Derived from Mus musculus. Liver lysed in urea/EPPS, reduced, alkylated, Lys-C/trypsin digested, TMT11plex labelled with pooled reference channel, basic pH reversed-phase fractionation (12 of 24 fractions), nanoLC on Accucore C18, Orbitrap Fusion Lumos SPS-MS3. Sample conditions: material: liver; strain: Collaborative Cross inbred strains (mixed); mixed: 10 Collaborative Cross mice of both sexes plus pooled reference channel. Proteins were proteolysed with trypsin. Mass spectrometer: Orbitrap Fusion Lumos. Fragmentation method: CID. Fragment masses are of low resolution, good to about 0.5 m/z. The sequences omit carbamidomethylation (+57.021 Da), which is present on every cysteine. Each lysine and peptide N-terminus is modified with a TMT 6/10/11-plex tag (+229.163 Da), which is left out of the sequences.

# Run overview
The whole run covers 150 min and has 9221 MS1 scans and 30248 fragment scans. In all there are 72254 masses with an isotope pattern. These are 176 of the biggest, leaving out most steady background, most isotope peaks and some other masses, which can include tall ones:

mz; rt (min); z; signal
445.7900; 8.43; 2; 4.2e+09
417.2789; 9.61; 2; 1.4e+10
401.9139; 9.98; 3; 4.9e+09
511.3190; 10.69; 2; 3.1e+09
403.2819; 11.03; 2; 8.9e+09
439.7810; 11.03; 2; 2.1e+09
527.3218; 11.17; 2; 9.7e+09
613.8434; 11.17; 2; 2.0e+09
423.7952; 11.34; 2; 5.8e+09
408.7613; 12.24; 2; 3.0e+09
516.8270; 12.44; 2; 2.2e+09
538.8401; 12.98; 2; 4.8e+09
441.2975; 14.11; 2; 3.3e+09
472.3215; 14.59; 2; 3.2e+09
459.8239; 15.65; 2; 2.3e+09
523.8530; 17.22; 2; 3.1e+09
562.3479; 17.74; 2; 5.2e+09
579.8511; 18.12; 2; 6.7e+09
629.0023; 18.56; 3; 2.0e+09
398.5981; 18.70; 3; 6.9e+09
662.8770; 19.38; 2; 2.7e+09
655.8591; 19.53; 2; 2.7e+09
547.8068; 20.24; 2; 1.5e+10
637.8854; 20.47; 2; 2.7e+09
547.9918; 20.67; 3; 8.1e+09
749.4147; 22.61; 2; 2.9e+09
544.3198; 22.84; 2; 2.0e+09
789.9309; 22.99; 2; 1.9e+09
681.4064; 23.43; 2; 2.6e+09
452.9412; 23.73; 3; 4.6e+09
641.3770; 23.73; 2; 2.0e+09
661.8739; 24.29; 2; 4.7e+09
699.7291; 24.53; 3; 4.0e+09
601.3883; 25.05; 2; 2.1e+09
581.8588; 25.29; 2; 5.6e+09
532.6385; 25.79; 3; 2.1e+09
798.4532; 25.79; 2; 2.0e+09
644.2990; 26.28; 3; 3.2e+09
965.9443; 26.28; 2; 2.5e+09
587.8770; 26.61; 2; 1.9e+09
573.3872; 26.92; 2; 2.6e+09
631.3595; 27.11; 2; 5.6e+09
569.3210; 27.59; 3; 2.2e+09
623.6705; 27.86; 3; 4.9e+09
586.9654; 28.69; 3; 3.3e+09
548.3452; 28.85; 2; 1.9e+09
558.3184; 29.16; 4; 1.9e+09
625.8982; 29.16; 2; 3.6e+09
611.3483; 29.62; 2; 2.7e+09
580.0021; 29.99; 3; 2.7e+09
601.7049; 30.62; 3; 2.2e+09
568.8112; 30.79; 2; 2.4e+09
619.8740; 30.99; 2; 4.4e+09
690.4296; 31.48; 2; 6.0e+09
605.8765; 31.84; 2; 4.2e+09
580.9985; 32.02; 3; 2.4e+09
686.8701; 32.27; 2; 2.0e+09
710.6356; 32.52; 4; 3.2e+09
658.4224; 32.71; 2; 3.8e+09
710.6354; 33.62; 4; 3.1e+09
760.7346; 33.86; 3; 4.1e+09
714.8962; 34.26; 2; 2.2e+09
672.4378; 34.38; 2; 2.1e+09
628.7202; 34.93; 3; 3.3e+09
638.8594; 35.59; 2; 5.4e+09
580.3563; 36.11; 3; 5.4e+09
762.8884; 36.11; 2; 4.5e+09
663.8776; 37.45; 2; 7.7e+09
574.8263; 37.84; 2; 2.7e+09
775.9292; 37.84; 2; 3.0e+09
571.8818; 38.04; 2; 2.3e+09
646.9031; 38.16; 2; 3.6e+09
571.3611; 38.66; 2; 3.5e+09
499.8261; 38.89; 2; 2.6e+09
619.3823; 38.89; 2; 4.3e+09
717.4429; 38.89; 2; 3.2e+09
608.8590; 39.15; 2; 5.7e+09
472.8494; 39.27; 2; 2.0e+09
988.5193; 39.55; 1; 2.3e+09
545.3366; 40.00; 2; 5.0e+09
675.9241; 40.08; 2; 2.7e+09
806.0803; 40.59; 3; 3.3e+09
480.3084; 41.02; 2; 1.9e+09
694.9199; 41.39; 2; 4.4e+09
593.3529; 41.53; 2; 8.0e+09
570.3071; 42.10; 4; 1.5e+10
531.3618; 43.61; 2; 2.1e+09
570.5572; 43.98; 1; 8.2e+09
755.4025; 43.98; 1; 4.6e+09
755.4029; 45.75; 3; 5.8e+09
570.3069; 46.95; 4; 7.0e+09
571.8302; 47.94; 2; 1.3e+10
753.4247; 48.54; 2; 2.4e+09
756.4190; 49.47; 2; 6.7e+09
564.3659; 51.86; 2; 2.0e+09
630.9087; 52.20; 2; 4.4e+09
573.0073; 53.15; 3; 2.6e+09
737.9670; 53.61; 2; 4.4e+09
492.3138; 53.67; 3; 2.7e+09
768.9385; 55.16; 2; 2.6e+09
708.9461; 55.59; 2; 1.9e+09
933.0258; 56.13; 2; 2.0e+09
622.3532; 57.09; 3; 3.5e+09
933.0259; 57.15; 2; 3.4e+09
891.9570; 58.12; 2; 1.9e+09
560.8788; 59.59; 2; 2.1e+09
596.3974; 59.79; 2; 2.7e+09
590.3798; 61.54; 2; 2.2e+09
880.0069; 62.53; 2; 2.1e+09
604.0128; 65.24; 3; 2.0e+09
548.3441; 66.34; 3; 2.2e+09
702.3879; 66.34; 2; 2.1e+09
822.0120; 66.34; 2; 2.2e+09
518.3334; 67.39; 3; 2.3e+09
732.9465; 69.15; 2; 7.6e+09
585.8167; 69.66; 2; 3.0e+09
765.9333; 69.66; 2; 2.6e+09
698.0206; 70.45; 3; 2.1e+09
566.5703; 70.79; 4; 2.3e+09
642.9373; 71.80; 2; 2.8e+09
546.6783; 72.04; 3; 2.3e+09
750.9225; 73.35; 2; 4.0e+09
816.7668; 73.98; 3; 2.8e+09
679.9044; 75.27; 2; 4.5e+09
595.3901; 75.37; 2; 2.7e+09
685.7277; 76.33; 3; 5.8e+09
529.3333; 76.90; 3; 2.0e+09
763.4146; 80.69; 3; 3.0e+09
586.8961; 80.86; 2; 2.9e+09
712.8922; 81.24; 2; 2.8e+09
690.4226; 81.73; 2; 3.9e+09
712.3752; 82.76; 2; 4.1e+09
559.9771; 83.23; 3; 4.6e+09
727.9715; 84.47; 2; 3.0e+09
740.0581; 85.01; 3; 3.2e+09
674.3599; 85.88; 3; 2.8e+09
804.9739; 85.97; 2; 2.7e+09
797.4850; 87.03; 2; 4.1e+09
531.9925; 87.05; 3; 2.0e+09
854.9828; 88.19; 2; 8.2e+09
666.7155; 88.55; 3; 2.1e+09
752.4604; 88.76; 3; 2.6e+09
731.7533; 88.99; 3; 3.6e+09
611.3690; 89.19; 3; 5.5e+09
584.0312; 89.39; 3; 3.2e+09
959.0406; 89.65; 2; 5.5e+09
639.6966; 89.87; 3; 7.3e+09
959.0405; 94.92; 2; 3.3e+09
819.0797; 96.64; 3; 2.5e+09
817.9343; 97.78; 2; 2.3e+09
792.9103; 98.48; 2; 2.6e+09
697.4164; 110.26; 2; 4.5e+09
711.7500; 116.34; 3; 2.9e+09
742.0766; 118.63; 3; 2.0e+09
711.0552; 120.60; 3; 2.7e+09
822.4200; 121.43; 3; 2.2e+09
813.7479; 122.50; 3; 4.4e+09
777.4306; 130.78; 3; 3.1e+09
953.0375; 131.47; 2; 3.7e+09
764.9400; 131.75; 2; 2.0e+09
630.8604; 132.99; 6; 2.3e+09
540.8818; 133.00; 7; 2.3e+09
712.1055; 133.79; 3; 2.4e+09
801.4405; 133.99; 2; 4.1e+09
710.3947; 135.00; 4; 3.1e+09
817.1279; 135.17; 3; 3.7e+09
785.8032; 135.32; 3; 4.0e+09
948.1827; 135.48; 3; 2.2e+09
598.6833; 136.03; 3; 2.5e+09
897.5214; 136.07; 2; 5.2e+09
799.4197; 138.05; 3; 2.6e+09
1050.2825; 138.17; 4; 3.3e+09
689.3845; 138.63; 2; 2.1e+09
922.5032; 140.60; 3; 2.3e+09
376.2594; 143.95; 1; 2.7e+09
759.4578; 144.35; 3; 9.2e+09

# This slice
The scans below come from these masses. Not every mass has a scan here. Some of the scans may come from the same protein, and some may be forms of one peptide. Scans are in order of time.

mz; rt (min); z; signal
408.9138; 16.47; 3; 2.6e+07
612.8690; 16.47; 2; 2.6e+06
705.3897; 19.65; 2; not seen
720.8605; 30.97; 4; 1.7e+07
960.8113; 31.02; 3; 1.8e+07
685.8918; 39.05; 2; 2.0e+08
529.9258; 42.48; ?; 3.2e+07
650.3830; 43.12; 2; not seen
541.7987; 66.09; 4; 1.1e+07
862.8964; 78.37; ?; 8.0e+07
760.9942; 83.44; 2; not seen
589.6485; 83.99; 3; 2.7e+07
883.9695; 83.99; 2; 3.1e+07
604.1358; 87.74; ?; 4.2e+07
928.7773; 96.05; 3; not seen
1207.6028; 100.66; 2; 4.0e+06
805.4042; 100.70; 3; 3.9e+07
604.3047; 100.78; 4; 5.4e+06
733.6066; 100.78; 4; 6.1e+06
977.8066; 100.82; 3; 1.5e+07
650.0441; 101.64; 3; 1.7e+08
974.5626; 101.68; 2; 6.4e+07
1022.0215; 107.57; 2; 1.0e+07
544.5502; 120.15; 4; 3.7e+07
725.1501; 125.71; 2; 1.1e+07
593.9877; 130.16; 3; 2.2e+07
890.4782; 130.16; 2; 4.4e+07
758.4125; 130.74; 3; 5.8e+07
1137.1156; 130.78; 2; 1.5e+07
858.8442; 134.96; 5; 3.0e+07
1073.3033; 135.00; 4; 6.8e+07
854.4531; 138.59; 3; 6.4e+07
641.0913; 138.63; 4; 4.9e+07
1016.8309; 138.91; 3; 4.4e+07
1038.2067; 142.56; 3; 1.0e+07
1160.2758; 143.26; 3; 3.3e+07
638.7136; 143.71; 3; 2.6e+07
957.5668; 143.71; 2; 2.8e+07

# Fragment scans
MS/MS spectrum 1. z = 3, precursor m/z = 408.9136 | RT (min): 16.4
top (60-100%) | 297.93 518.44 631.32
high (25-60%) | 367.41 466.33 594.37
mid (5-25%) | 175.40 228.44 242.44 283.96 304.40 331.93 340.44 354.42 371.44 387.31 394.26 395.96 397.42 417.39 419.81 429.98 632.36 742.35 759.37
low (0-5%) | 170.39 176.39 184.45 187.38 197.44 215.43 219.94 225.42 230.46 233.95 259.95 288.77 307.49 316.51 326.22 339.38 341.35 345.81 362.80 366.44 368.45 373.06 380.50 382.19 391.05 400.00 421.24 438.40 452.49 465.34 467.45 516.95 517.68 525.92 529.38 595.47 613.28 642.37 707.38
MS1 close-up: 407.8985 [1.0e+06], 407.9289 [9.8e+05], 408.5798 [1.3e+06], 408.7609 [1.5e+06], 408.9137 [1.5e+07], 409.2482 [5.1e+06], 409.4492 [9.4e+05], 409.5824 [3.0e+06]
Peptide candidates: {"HVQITIER": 0.99}
Peaks accounted for: 304.40 y2, 417.39 y3, 518.44 y4, 259.95 y4^2, 631.32 y5, 316.51 y5^2, 380.50 y6^2, 429.98 y7^2, 367.41 b1, 466.33 b2, 594.37 b3, 297.93 b3^2, 354.42 b4^2, 525.92 b7^2, 371.44 y6-18^2, 395.96 b5-18^2, 339.38 a1, 438.40 a2, 368.45 b1 M+1, 467.45 b2 M+1, 595.47 b3 M+1, 632.36 y5 M+1

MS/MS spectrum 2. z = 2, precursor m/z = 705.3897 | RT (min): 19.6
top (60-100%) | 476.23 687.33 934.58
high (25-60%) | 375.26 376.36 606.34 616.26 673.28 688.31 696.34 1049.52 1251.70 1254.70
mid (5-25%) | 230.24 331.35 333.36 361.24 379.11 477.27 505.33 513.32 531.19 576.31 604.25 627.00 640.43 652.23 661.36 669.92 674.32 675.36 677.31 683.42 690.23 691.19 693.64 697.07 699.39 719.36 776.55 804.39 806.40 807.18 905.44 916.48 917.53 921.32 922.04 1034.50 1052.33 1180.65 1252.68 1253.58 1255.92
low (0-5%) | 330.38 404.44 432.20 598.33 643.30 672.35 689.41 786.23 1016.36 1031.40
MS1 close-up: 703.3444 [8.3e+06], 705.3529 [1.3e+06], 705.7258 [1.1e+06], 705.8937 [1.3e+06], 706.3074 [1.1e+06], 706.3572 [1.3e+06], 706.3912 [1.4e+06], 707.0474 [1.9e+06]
Peptide candidates: {"MDQSLTEK": 0.99}
Peaks accounted for: 505.33 y2, 606.34 y3, 719.36 y4, 806.40 y5, 934.58 y6, 1049.52 y7, 361.24 b1, 476.23 b2, 604.25 b3, 691.19 b4, 804.39 b5, 905.44 b6, 1034.50 b7, 916.48 y6-18, 917.53 y6-17, 673.28 b4-18, 576.31 a3, 696.34 parent-18^2, 477.27 b2 M+1

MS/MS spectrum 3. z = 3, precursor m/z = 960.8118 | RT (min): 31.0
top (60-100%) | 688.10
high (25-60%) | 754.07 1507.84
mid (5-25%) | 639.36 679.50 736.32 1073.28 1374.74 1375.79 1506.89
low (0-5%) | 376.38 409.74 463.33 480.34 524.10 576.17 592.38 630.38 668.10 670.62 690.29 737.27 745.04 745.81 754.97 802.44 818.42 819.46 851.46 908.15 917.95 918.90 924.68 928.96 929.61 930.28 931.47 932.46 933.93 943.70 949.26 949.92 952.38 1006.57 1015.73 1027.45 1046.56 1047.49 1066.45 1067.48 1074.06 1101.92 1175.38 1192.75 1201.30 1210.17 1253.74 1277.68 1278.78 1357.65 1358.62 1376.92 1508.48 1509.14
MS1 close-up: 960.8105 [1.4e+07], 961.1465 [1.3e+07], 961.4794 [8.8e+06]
Peptide candidates: {"IHPLQIDQCGDPPNNTDGSESK": 0.99}
Peaks accounted for: 463.33 y2, 679.50 y4, 851.46 y6, 1277.68 y10, 639.36 y10^2, 1374.74 y11, 688.10 y11^2, 917.95 y15^2, 480.34 b2, 931.47 b6, 1046.56 b7, 524.10 b7^2, 668.10 b9^2, 1506.89 b11, 754.07 b11^2, 802.44 b12^2, 908.15 b14^2, 1073.28 b17^2, 1357.65 y11-17, 932.46 b6 M+1, 1047.49 b7 M+1, 1278.78 y10 M+1, 1358.62 y11-17 M+1, 1375.79 y11 M+1

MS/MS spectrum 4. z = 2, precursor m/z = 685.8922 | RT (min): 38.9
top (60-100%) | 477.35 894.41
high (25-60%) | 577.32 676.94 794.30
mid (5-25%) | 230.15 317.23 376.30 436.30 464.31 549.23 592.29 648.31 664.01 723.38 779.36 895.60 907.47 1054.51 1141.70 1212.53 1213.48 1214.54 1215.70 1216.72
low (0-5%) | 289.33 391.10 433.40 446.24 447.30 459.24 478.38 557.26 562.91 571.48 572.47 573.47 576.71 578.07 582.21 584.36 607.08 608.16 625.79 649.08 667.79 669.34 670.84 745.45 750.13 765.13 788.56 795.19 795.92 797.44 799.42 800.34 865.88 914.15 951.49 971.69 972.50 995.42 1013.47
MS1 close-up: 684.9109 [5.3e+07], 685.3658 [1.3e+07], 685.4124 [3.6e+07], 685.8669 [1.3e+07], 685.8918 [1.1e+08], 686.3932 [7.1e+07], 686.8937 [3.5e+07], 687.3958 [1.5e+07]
Peptide candidates: {"SFIAMDTK": 0.99}
Peaks accounted for: 376.30 y1, 477.35 y2, 592.29 y3, 723.38 y4, 794.30 y5, 907.47 y6, 1054.51 y7, 317.23 b1, 464.31 b2, 577.32 b3, 648.31 b4, 779.36 b5, 894.41 b6, 995.42 b7, 459.24 y2-18, 446.24 b2-18, 436.30 a2, 549.23 a3, 676.94 parent-18^2, 478.38 y2 M+1, 795.19 y5 M+1, 895.60 b6 M+1

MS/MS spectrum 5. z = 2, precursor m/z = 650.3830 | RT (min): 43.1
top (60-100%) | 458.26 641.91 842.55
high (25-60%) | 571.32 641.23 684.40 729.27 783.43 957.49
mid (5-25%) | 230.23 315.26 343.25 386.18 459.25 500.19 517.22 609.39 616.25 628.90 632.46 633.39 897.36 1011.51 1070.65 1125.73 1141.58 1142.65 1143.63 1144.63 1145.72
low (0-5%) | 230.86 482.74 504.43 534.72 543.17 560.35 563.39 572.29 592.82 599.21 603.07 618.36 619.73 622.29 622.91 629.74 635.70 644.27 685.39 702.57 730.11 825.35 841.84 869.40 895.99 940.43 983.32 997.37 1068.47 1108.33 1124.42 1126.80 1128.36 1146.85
Peptide candidates: {"IDILVNNGGR": 0.99}
Peaks accounted for: 517.22 y5, 616.25 y6, 729.27 y7, 842.55 y8, 957.49 y9, 343.25 b1, 458.26 b2, 571.32 b3, 684.40 b4, 783.43 b5, 1011.51 b7, 1068.47 b8, 1125.73 b9, 386.18 y4-17, 500.19 y5-17, 599.21 y6-17, 825.35 y8-17, 940.43 y9-17, 315.26 a1, 641.23 parent-18^2, 459.25 b2 M+1, 572.29 b3 M+1, 685.39 b4 M+1, 730.11 y7 M+1, 1126.80 b9 M+1

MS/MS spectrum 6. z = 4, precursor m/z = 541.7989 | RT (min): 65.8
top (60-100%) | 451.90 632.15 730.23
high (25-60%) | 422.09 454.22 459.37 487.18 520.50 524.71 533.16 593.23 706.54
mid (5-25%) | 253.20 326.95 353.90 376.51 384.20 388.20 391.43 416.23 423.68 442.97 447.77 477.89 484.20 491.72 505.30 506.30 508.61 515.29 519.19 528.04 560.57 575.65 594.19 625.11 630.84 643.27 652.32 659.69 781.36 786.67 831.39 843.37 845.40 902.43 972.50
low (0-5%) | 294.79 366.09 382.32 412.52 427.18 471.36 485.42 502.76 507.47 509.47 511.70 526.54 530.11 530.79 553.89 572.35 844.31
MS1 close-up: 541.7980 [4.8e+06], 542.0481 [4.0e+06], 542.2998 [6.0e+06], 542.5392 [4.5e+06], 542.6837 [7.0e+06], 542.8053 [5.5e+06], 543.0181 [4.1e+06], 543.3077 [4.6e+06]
Peptide candidates: {"VLHSFHAQLPVLSDSER": 0.98}
Peaks accounted for: 391.43 y3, 506.30 y4, 593.23 y5, 706.54 y6, 353.90 y6^2, 902.43 y8, 451.90 y8^2, 508.61 y9^2, 572.35 y10^2, 575.65 b8^2, 384.20 b8^3, 632.15 b9^2, 454.22 b10^3, 730.23 b11^2, 487.18 b11^3, 786.67 b12^2, 442.97 y8-18^2, 507.47 y4 M+1, 594.19 y5 M+1

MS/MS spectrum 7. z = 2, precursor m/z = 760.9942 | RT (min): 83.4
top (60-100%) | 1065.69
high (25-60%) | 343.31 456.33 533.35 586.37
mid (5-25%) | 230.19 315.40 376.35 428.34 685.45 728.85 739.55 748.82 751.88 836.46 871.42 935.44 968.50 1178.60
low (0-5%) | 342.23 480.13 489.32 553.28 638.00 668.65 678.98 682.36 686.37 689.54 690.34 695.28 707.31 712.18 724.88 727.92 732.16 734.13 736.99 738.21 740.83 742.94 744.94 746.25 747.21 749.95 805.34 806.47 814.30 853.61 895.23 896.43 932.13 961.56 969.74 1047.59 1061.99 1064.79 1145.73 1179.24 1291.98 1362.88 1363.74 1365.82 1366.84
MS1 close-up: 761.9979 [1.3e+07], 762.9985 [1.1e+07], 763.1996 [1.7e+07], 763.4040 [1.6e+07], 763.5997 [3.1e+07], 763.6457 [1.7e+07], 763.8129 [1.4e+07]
Peptide candidates: {"ILPPGEVPLK": 0.99}
Peaks accounted for: 376.35 y1, 489.32 y2, 586.37 y3, 685.45 y4, 871.42 y6, 968.50 y7, 1065.69 y8, 533.35 y8^2, 1178.60 y9, 343.31 b1, 456.33 b2, 553.28 b3, 707.31 b5, 836.46 b6, 935.44 b7, 1145.73 b9, 853.61 y6-18, 1047.59 y8-18, 689.54 b5-18, 315.40 a1, 428.34 a2, 751.88 parent-18^2, 686.37 y4 M+1

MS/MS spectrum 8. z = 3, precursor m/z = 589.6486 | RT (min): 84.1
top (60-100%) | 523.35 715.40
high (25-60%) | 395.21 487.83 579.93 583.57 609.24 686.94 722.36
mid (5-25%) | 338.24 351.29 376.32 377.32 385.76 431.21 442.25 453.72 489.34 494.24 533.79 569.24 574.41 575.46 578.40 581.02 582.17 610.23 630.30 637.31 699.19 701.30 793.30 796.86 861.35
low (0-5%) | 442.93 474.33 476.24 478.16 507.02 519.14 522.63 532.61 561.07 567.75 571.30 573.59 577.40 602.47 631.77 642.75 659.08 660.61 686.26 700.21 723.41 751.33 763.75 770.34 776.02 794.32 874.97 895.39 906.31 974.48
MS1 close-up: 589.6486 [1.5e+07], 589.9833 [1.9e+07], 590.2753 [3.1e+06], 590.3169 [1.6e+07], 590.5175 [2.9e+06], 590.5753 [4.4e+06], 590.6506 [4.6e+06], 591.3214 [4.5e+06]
Peptide candidates: {"SLEAACLALDVGYR": 0.99}
Peaks accounted for: 338.24 y2, 395.21 y3, 494.24 y4, 609.24 y5, 722.36 y6, 793.30 y7, 453.72 y8^2, 533.79 y9^2, 569.24 y10^2, 630.30 b4, 701.30 b5, 861.35 b6, 431.21 b6^2, 974.48 b7, 487.83 b7^2, 523.35 b8^2, 579.93 b9^2, 637.31 b10^2, 686.94 b11^2, 715.40 b12^2, 796.86 b13^2, 476.24 y4-18, 583.57 parent-18^3, 610.23 y5 M+1, 723.41 y6 M+1, 794.32 y7 M+1

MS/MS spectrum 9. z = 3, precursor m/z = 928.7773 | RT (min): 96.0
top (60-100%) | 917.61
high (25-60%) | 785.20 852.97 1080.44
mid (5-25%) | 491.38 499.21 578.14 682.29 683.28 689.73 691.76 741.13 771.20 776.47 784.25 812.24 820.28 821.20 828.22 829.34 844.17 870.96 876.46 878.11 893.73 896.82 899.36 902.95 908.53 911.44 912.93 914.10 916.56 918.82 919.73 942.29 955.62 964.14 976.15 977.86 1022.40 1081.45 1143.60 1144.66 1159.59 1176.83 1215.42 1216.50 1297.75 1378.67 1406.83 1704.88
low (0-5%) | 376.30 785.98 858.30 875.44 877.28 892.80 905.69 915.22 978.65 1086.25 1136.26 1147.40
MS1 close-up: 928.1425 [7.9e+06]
Peptide candidates: {"GVIPSSFYPTQYCLNSYSDNSR": 0.99}
Peaks accounted for: 578.14 y5, 741.13 y6, 828.22 y7, 942.29 y8, 1215.42 y10, 689.73 y11^2, 852.97 y14^2, 1143.60 y19^2, 499.21 b3, 917.61 b7, 1080.44 b8, 785.20 b12^2, 1022.40 b16^2, 1147.40 b18^2, 899.36 b7-18, 1159.59 b9-18, 776.47 b12-18^2, 912.93 b14-18^2, 844.17 y14-17^2 or y14-18^2, 829.34 y7 M+1, 1081.45 b8 M+1, 1216.50 y10 M+1

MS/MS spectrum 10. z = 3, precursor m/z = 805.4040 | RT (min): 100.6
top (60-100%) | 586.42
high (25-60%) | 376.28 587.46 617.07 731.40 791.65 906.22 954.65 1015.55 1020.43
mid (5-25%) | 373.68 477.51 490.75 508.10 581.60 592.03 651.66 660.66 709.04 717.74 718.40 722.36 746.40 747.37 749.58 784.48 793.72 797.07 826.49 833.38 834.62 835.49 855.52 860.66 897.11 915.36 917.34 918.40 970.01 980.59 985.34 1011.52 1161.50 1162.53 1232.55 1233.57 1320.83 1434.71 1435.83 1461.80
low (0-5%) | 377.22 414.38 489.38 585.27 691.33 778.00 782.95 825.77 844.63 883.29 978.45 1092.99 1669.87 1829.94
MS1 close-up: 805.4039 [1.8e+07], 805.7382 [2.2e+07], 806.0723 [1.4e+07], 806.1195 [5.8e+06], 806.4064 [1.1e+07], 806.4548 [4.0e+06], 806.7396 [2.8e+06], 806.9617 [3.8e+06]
Peptide candidates: {"LASGEDDPFASDFSCPIK": 0.99}
Peaks accounted for: 376.28 y1, 489.38 y2, 586.42 y3, 746.40 y4, 373.68 y4^2, 833.38 y5, 980.59 y6, 490.75 y6^2, 749.58 y11^2, 414.38 b2, 917.34 b7, 1161.50 b9, 581.60 b9^2, 1232.55 b10, 617.07 b10^2, 660.66 b11^2, 1434.71 b12, 717.74 b12^2, 791.65 b13^2, 915.36 b15^2, 1020.43 b17^2, 855.52 y13-18^2, 784.48 b6-18, 709.04 b12-18^2, 825.77 b14-18^2, 906.22 b15-18^2, 954.65 b16-18^2, 377.22 y1 M+1, 587.46 y3 M+1, 747.37 y4 M+1, 918.40 b7 M+1, 1162.53 b9 M+1, 1233.57 b10 M+1

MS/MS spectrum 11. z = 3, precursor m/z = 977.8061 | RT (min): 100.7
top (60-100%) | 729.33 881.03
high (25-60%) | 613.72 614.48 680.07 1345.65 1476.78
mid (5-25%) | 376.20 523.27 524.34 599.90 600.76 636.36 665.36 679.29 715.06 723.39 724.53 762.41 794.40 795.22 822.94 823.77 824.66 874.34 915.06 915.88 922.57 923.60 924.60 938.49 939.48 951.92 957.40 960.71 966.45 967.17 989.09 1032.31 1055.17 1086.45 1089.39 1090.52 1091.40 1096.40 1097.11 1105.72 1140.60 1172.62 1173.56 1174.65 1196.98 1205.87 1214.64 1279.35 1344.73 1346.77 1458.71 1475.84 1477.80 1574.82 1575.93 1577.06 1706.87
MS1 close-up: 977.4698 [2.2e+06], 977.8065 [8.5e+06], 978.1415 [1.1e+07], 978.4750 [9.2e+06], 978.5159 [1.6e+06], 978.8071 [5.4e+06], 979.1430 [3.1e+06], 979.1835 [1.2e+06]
Peptide candidates: {"CCPNLTGGHMVMGDSFNTSLFK": 0.99}
Peaks accounted for: 376.20 y1, 523.27 y2, 636.36 y3, 723.39 y4, 938.49 y6, 1172.62 y8, 1344.73 y10, 1475.84 y11, 1574.82 y12, 1086.45 y18^2, 762.41 y19^3, 874.34 b5, 1032.31 b7, 1089.39 b8, 613.72 b9^2, 679.29 b10^2, 729.33 b11^2, 794.40 b12^2, 822.94 b13^2, 1458.71 y11-17, 957.40 b6-18, 915.06 b15-18^2, 724.53 y4 M+1, 1090.52 b8 M+1, 1173.56 y8 M+1

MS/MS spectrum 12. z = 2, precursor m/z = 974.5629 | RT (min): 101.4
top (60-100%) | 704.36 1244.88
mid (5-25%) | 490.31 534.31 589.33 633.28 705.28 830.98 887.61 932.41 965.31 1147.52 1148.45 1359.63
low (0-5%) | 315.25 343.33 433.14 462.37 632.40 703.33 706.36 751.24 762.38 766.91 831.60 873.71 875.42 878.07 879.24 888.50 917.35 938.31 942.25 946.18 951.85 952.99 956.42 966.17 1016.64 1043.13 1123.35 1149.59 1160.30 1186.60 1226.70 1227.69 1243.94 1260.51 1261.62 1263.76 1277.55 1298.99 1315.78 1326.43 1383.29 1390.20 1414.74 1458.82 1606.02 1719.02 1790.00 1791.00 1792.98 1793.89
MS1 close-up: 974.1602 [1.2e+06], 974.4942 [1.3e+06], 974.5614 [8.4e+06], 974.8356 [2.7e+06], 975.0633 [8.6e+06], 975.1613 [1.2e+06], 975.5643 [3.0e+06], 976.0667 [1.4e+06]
Peptide candidates: {"LFVDPSQGLEVTGK": 0.99}
Peaks accounted for: 534.31 y3, 633.28 y4, 762.38 y5, 875.42 y6, 932.41 y7, 1147.52 y9, 1244.88 y10, 1359.63 y11, 1458.82 y12, 1606.02 y13, 343.33 b1, 490.31 b2, 589.33 b3, 704.36 b4, 1016.64 b7, 1186.60 b9, 1315.78 b10, 1414.74 b11, 1226.70 y10-18, 315.25 a1, 462.37 a2, 705.28 b4 M+1, 1148.45 y9 M+1

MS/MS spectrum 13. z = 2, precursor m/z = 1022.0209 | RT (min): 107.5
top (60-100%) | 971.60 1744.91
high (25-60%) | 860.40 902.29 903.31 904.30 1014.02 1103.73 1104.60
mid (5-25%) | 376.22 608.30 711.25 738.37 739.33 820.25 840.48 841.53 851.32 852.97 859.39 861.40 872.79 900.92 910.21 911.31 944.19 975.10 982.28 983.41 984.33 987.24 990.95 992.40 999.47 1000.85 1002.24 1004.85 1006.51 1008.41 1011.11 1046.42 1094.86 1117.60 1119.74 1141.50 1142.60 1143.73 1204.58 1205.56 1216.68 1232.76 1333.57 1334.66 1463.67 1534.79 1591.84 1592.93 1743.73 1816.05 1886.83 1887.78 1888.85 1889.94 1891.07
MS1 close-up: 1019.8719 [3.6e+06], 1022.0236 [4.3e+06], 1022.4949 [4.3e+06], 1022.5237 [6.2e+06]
Peptide candidates: {"APLAEEWDYMTMK": 0.90}
Peaks accounted for: 376.22 y1, 608.30 y3, 902.29 y5, 711.25 b5, 840.48 b6, 1141.50 b8, 999.47 y6-18, 1008.41 b7-18

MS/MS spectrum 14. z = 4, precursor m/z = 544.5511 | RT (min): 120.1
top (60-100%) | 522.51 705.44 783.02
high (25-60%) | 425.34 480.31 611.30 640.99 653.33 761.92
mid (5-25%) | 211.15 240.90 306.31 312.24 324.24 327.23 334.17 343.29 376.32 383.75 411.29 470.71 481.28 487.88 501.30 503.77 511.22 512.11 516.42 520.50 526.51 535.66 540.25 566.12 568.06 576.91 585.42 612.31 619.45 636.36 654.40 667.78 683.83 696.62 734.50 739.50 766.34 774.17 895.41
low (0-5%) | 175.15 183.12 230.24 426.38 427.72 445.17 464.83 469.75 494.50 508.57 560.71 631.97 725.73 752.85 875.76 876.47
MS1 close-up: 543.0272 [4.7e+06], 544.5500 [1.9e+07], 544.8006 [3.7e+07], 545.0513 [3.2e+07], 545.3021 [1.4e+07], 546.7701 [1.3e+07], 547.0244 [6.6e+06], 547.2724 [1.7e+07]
Peptide candidates: {"IHMPTETLQELLDLHR": 0.99}
Peaks accounted for: 175.15 y1, 312.24 y2, 425.34 y3, 540.25 y4, 653.33 y5, 327.23 y5^2, 766.34 y6, 383.75 y6^2, 895.41 y7, 619.45 y10^2, 683.83 y11^2, 734.50 y12^2, 783.02 y13^2, 522.51 y13^3, 566.12 y14^3, 343.29 b1, 480.31 b2, 611.30 b3, 469.75 b6^2, 520.50 b7^2, 576.91 b8^2, 640.99 b9^2, 705.44 b10^2, 761.92 b11^2, 426.38 y3 M+1, 481.28 b2 M+1, 612.31 b3 M+1, 654.40 y5 M+1

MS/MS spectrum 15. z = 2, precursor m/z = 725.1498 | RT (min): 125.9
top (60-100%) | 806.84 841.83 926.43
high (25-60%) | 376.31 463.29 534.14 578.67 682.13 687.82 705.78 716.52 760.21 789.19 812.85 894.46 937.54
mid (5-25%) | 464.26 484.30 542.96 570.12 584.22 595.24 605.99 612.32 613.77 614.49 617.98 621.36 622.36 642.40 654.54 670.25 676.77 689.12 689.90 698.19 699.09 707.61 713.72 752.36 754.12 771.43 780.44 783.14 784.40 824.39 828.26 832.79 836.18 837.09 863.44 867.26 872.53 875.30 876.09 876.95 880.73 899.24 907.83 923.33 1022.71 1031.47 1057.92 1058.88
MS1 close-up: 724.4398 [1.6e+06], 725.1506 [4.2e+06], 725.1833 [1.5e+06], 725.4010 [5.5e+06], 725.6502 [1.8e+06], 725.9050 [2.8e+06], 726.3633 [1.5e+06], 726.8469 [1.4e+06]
Peptide candidates: unknown

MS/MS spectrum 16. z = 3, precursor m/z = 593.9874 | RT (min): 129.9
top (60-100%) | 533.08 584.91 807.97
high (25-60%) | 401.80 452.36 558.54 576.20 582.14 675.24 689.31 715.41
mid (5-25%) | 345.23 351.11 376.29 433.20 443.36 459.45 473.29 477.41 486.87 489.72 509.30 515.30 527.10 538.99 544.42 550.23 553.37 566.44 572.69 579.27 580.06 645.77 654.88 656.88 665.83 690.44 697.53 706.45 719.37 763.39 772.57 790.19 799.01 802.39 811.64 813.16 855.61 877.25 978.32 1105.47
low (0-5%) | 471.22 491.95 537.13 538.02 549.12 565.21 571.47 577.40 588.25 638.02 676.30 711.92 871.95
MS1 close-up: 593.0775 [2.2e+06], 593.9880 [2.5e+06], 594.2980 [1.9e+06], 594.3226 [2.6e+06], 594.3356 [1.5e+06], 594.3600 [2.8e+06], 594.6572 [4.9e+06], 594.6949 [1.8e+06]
Peptide candidates: {"FAQILTSDPQVNAF": 0.99}
Peaks accounted for: 351.11 y3, 675.24 y6, 790.19 y7, 877.25 y8, 978.32 y9, 576.20 b3, 689.31 b4, 802.39 b5, 452.36 b6^2, 1105.47 b8, 553.37 b8^2, 665.83 b10^2, 715.41 b11^2, 772.57 b12^2, 807.97 b13^2, 433.20 y4-17, 486.87 b7-18^2, 544.42 b8-18^2, 656.88 b10-18^2, 706.45 b11-18^2, 763.39 b12-18^2, 799.01 b13-18^2, 577.40 b3 M+1, 676.30 y6 M+1, 690.44 b4 M+1

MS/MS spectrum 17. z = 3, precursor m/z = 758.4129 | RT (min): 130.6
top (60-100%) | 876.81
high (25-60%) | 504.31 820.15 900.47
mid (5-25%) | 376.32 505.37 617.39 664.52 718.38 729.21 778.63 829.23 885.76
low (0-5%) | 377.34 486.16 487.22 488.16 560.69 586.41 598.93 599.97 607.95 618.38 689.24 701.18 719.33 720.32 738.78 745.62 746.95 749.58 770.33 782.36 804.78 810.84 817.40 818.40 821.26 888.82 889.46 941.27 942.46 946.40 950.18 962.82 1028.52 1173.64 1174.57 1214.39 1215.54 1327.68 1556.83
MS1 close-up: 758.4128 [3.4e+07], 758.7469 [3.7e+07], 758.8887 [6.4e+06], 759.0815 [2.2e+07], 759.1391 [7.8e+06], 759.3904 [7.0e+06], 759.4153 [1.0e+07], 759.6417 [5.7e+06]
Peptide candidates: {"YENTGFSWLEVTIQK": 0.99}
Peaks accounted for: 376.32 y1, 504.31 y2, 617.39 y3, 718.38 y4, 876.81 y13^2, 1028.52 b7, 607.95 b8^2, 1327.68 b9, 664.52 b9^2, 729.21 b10^2, 778.63 b11^2, 829.23 b12^2, 885.76 b13^2, 486.16 y2-18, 487.22 y2-17, 598.93 b8-18^2, 377.34 y1 M+1, 488.16 y2-17 M+1, 505.37 y2 M+1, 618.38 y3 M+1

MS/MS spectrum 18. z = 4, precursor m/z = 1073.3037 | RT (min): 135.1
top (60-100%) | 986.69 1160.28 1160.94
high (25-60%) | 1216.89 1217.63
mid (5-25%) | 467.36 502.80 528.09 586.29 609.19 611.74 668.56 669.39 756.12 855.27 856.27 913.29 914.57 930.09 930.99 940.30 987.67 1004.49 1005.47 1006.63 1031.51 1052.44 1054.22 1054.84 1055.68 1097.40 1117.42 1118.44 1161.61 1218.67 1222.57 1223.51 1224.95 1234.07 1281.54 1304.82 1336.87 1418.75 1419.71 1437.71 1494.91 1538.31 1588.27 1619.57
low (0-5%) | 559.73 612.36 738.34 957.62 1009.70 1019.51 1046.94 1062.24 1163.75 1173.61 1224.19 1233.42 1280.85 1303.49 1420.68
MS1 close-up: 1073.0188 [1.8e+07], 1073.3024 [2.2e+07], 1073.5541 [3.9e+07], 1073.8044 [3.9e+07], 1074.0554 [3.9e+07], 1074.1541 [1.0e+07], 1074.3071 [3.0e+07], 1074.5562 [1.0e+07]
Peptide candidates: {"DEGSSDLAIVSDPSQQLPSPNVNNFLNPAPQENPLK": 0.90}
Peaks accounted for: 586.29 y3, 957.62 y6, 528.09 y7^2, 1222.57 y9, 1336.87 y10, 913.29 y14^2, 1019.51 y16^2, 1160.28 y19^2, 1216.89 y20^2, 1280.85 y21^2, 1004.49 b8, 502.80 b8^2, 1117.42 b9, 1303.49 b11, 1418.75 b12, 930.09 b16^2, 986.69 b17^2, 1281.54 b23-18^2, 1005.47 b8 M+1, 1223.51 y9 M+1, 1419.71 b12 M+1

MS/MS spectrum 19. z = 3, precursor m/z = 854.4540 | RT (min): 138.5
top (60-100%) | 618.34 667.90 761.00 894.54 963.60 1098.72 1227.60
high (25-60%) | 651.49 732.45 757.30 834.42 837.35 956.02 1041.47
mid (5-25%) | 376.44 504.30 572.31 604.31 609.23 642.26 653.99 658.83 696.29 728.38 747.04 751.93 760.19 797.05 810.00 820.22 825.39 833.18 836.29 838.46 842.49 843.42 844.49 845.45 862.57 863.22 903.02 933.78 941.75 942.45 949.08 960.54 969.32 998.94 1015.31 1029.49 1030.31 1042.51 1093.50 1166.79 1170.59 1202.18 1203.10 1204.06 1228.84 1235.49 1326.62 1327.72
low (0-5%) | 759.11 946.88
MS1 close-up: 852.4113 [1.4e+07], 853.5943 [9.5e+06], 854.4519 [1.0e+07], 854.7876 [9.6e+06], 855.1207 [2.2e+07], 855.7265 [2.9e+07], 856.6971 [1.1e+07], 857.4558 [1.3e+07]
Peptide candidates: {"PTVDDVLEHVGEFGWFQK": 0.99}
Peaks accounted for: 376.44 y1, 504.30 y2, 651.49 y3, 837.35 y4, 894.54 y5, 1041.47 y6, 1170.59 y7, 1227.60 y8, 1326.62 y9, 732.45 y10^2, 797.05 y11^2, 903.02 y13^2, 960.54 y14^2, 642.26 b4, 757.30 b5, 969.32 b7, 1098.72 b8, 1235.49 b9, 618.34 b9^2, 667.90 b10^2, 696.29 b11^2, 761.00 b12^2, 834.42 b13^2, 863.22 b14^2, 956.02 b15^2, 1029.49 b16^2, 1093.50 b17^2, 609.23 b9-18^2, 658.83 b10-18^2, 751.93 b12-18^2, 825.39 b13-18^2, 946.88 b15-18^2, 1042.51 y6 M+1, 1327.72 y9 M+1

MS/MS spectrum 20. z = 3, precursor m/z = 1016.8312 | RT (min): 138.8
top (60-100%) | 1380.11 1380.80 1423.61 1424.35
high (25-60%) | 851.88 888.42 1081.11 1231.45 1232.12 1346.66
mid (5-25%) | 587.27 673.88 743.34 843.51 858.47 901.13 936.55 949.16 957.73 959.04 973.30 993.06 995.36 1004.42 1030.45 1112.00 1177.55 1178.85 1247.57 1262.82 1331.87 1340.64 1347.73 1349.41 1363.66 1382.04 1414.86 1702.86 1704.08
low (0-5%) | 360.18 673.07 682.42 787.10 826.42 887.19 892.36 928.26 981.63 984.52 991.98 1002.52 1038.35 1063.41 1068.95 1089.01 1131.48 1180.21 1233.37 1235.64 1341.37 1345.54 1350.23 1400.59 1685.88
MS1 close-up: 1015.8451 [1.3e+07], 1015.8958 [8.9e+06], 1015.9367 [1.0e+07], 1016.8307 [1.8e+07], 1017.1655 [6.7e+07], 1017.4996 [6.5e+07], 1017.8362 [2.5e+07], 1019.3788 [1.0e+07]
Peptide candidates: {"TSNQEVPFDVPELWFGDDRPSLSPS": 0.99}
Peaks accounted for: 587.27 y6, 743.34 y7, 858.47 y8, 973.30 y9, 1030.45 y10, 1177.55 y11, 1363.66 y12, 682.42 y12^2, 1702.86 y15, 851.88 y15^2, 901.13 y16^2, 959.04 y17^2, 1081.11 y19^2, 888.42 b6, 1247.57 b9, 1346.66 b10, 787.10 b12^2, 1685.88 b13, 843.51 b13^2, 936.55 b14^2, 1231.45 b19^2, 1380.11 b22^2, 1423.61 b23^2, 1414.86 b23-18^2, 1347.73 b10 M+1

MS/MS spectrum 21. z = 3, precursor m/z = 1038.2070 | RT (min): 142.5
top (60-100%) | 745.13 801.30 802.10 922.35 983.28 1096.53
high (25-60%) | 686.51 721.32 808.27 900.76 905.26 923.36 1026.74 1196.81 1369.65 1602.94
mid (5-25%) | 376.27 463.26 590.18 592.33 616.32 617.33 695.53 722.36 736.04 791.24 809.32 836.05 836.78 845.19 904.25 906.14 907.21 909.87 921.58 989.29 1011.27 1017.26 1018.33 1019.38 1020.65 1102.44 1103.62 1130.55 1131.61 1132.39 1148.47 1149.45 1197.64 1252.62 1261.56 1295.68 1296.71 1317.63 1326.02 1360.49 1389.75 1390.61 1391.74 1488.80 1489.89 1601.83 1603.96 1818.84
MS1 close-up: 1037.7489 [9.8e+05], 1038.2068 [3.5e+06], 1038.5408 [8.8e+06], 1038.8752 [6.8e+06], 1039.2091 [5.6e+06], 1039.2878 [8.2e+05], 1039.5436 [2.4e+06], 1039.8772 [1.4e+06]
Peptide candidates: {"VTGEPEM(ox)IGTEVISEFLINSEESK": 0.99}
Peaks accounted for: 376.27 y1, 463.26 y2, 592.33 y3, 721.32 y4, 808.27 y5, 922.35 y6, 1148.47 y8, 1295.68 y9, 616.32 b4, 989.29 b7, 1102.44 b8, 1389.75 b11, 1488.80 b12, 745.13 b12^2, 1601.83 b13, 801.30 b13^2, 845.19 b14^2, 909.87 b15^2, 983.28 b16^2, 1096.53 b18^2, 1196.81 b20^2, 1261.56 b21^2, 1326.02 b22^2, 1369.65 b23^2, 791.24 y5-17, 904.25 y6-18, 1018.33 y7-17, 1130.55 y8-18, 736.04 b12-18^2, 836.05 b14-18^2, 900.76 b15-18^2, 695.53 b11^2 or b5-18, 617.33 b4 M+1, 722.36 y4 M+1, 809.32 y5 M+1, 923.36 y6 M+1, 1019.38 y7-17 M+1, 1103.62 b8 M+1, 1489.89 b12 M+1

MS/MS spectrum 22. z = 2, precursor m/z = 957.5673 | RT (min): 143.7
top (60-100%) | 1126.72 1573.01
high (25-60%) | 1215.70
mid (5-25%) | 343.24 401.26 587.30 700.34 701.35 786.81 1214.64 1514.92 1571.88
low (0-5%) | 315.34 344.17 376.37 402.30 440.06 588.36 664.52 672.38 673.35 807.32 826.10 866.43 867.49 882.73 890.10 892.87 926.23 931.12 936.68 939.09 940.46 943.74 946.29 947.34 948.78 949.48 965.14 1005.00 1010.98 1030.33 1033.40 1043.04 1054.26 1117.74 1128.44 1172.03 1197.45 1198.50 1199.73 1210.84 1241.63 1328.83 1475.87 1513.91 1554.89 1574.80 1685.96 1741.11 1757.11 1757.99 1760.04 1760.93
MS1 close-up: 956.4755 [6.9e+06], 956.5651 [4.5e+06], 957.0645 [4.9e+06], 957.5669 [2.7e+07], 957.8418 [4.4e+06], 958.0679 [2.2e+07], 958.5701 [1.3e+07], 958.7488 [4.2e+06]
Peptide candidates: {"LPFLPSSNLSLDILR": 0.99}
Peaks accounted for: 401.26 y3, 1117.74 y10, 1214.64 y11, 1571.88 y14, 343.24 b1, 587.30 b3, 700.34 b4, 1554.89 y14-17, 315.34 a1, 672.38 a4, 402.30 y3 M+1, 588.36 b3 M+1

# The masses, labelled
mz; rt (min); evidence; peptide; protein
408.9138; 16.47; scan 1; HVQITIER; Vwa8
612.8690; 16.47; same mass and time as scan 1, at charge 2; HVQITIER; Vwa8
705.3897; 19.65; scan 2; MDQSLTEK; Gbp1
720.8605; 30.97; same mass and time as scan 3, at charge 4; IHPLQIDQCGDPPNNTDGSESK; Trappc8
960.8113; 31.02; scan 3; IHPLQIDQCGDPPNNTDGSESK; Trappc8
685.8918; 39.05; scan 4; SFIAMDTK; Vwa8
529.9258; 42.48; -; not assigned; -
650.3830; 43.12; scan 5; IDILVNNGGR; Dhrs7
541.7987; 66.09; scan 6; VLHSFHAQLPVLSDSER; Nup88
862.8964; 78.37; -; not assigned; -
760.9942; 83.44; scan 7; ILPPGEVPLK; Vwa8
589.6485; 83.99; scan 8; SLEAACLALDVGYR; Akr1c13
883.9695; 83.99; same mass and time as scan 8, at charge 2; SLEAACLALDVGYR; Akr1c13
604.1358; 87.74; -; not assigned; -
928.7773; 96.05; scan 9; GVIPSSFYPTQYCLNSYSDNSR; Trappc8
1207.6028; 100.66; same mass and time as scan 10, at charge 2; LASGEDDPFASDFSCPIK; Nup88
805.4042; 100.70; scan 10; LASGEDDPFASDFSCPIK; Nup88
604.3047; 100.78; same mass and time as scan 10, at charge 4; LASGEDDPFASDFSCPIK; Nup88
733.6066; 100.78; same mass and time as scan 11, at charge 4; CCPNLTGGHMVMGDSFNTSLFK; Sec23b
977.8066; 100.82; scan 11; CCPNLTGGHMVMGDSFNTSLFK; Sec23b
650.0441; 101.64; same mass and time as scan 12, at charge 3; LFVDPSQGLEVTGK; Itih4
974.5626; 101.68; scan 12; LFVDPSQGLEVTGK; Itih4
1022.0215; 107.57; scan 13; APLAEEWDYMTMK; Maob
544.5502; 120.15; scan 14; IHMPTETLQELLDLHR; Gbp1
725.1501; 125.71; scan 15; not assigned; -
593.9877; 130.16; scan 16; FAQILTSDPQVNAF; Vwa8
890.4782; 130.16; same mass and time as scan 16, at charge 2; FAQILTSDPQVNAF; Vwa8
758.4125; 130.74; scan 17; YENTGFSWLEVTIQK; Itih4
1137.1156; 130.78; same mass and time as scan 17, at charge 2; YENTGFSWLEVTIQK; Itih4
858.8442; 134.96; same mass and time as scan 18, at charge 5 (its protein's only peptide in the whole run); DEGSSDLAIVSDPSQQLPSPNVNNFLNPAPQENPLK; Irf3 (rests on one peptide)
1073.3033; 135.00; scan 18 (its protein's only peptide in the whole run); DEGSSDLAIVSDPSQQLPSPNVNNFLNPAPQENPLK; Irf3 (rests on one peptide)
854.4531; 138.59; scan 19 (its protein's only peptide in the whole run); PTVDDVLEHVGEFGWFQK; Slc22a1 (rests on one peptide)
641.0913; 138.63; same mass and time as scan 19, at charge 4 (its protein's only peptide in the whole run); PTVDDVLEHVGEFGWFQK; Slc22a1 (rests on one peptide)
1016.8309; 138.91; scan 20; TSNQEVPFDVPELWFGDDRPSLSPS; Lrpprc
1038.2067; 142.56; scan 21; VTGEPEM(ox)IGTEVISEFLINSEESK; Trappc8
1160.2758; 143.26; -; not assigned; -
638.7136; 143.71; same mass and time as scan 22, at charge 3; LPFLPSSNLSLDILR; Pomp
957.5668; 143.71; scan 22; LPFLPSSNLSLDILR; Pomp

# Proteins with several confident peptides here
- Scans 1, 4, 7 and 16: 4 peptides of von Willebrand factor A domain-containing protein 8 (Vwa8, Q8CC88). These scans cover residues 1427-1436, 1535-1542, 1844-1857 and 1880-1887 of its 1905 residues.
- Scans 2 and 14: 2 peptides of Guanylate-binding protein 1 (Gbp1, Q01514). These scans cover residues 341-356 and 476-483 of its 589 residues.
- Scans 3, 9 and 21: 3 peptides of Trafficking protein particle complex 8 (Trappc8, A0A286YCX6). These scans cover residues 298-319, 724-745 and 797-820 of its 1437 residues.
- Scans 6 and 10: 2 peptides of Nuclear pore complex protein Nup88 (Nup88, Q8CEC0). These scans cover residues 378-395 and 655-671 of its 753 residues.
- Scans 12 and 17: 2 peptides of Inter alpha-trypsin inhibitor, heavy chain 4 (Itih4, A6X935). These scans cover residues 773-801 of its 942 residues.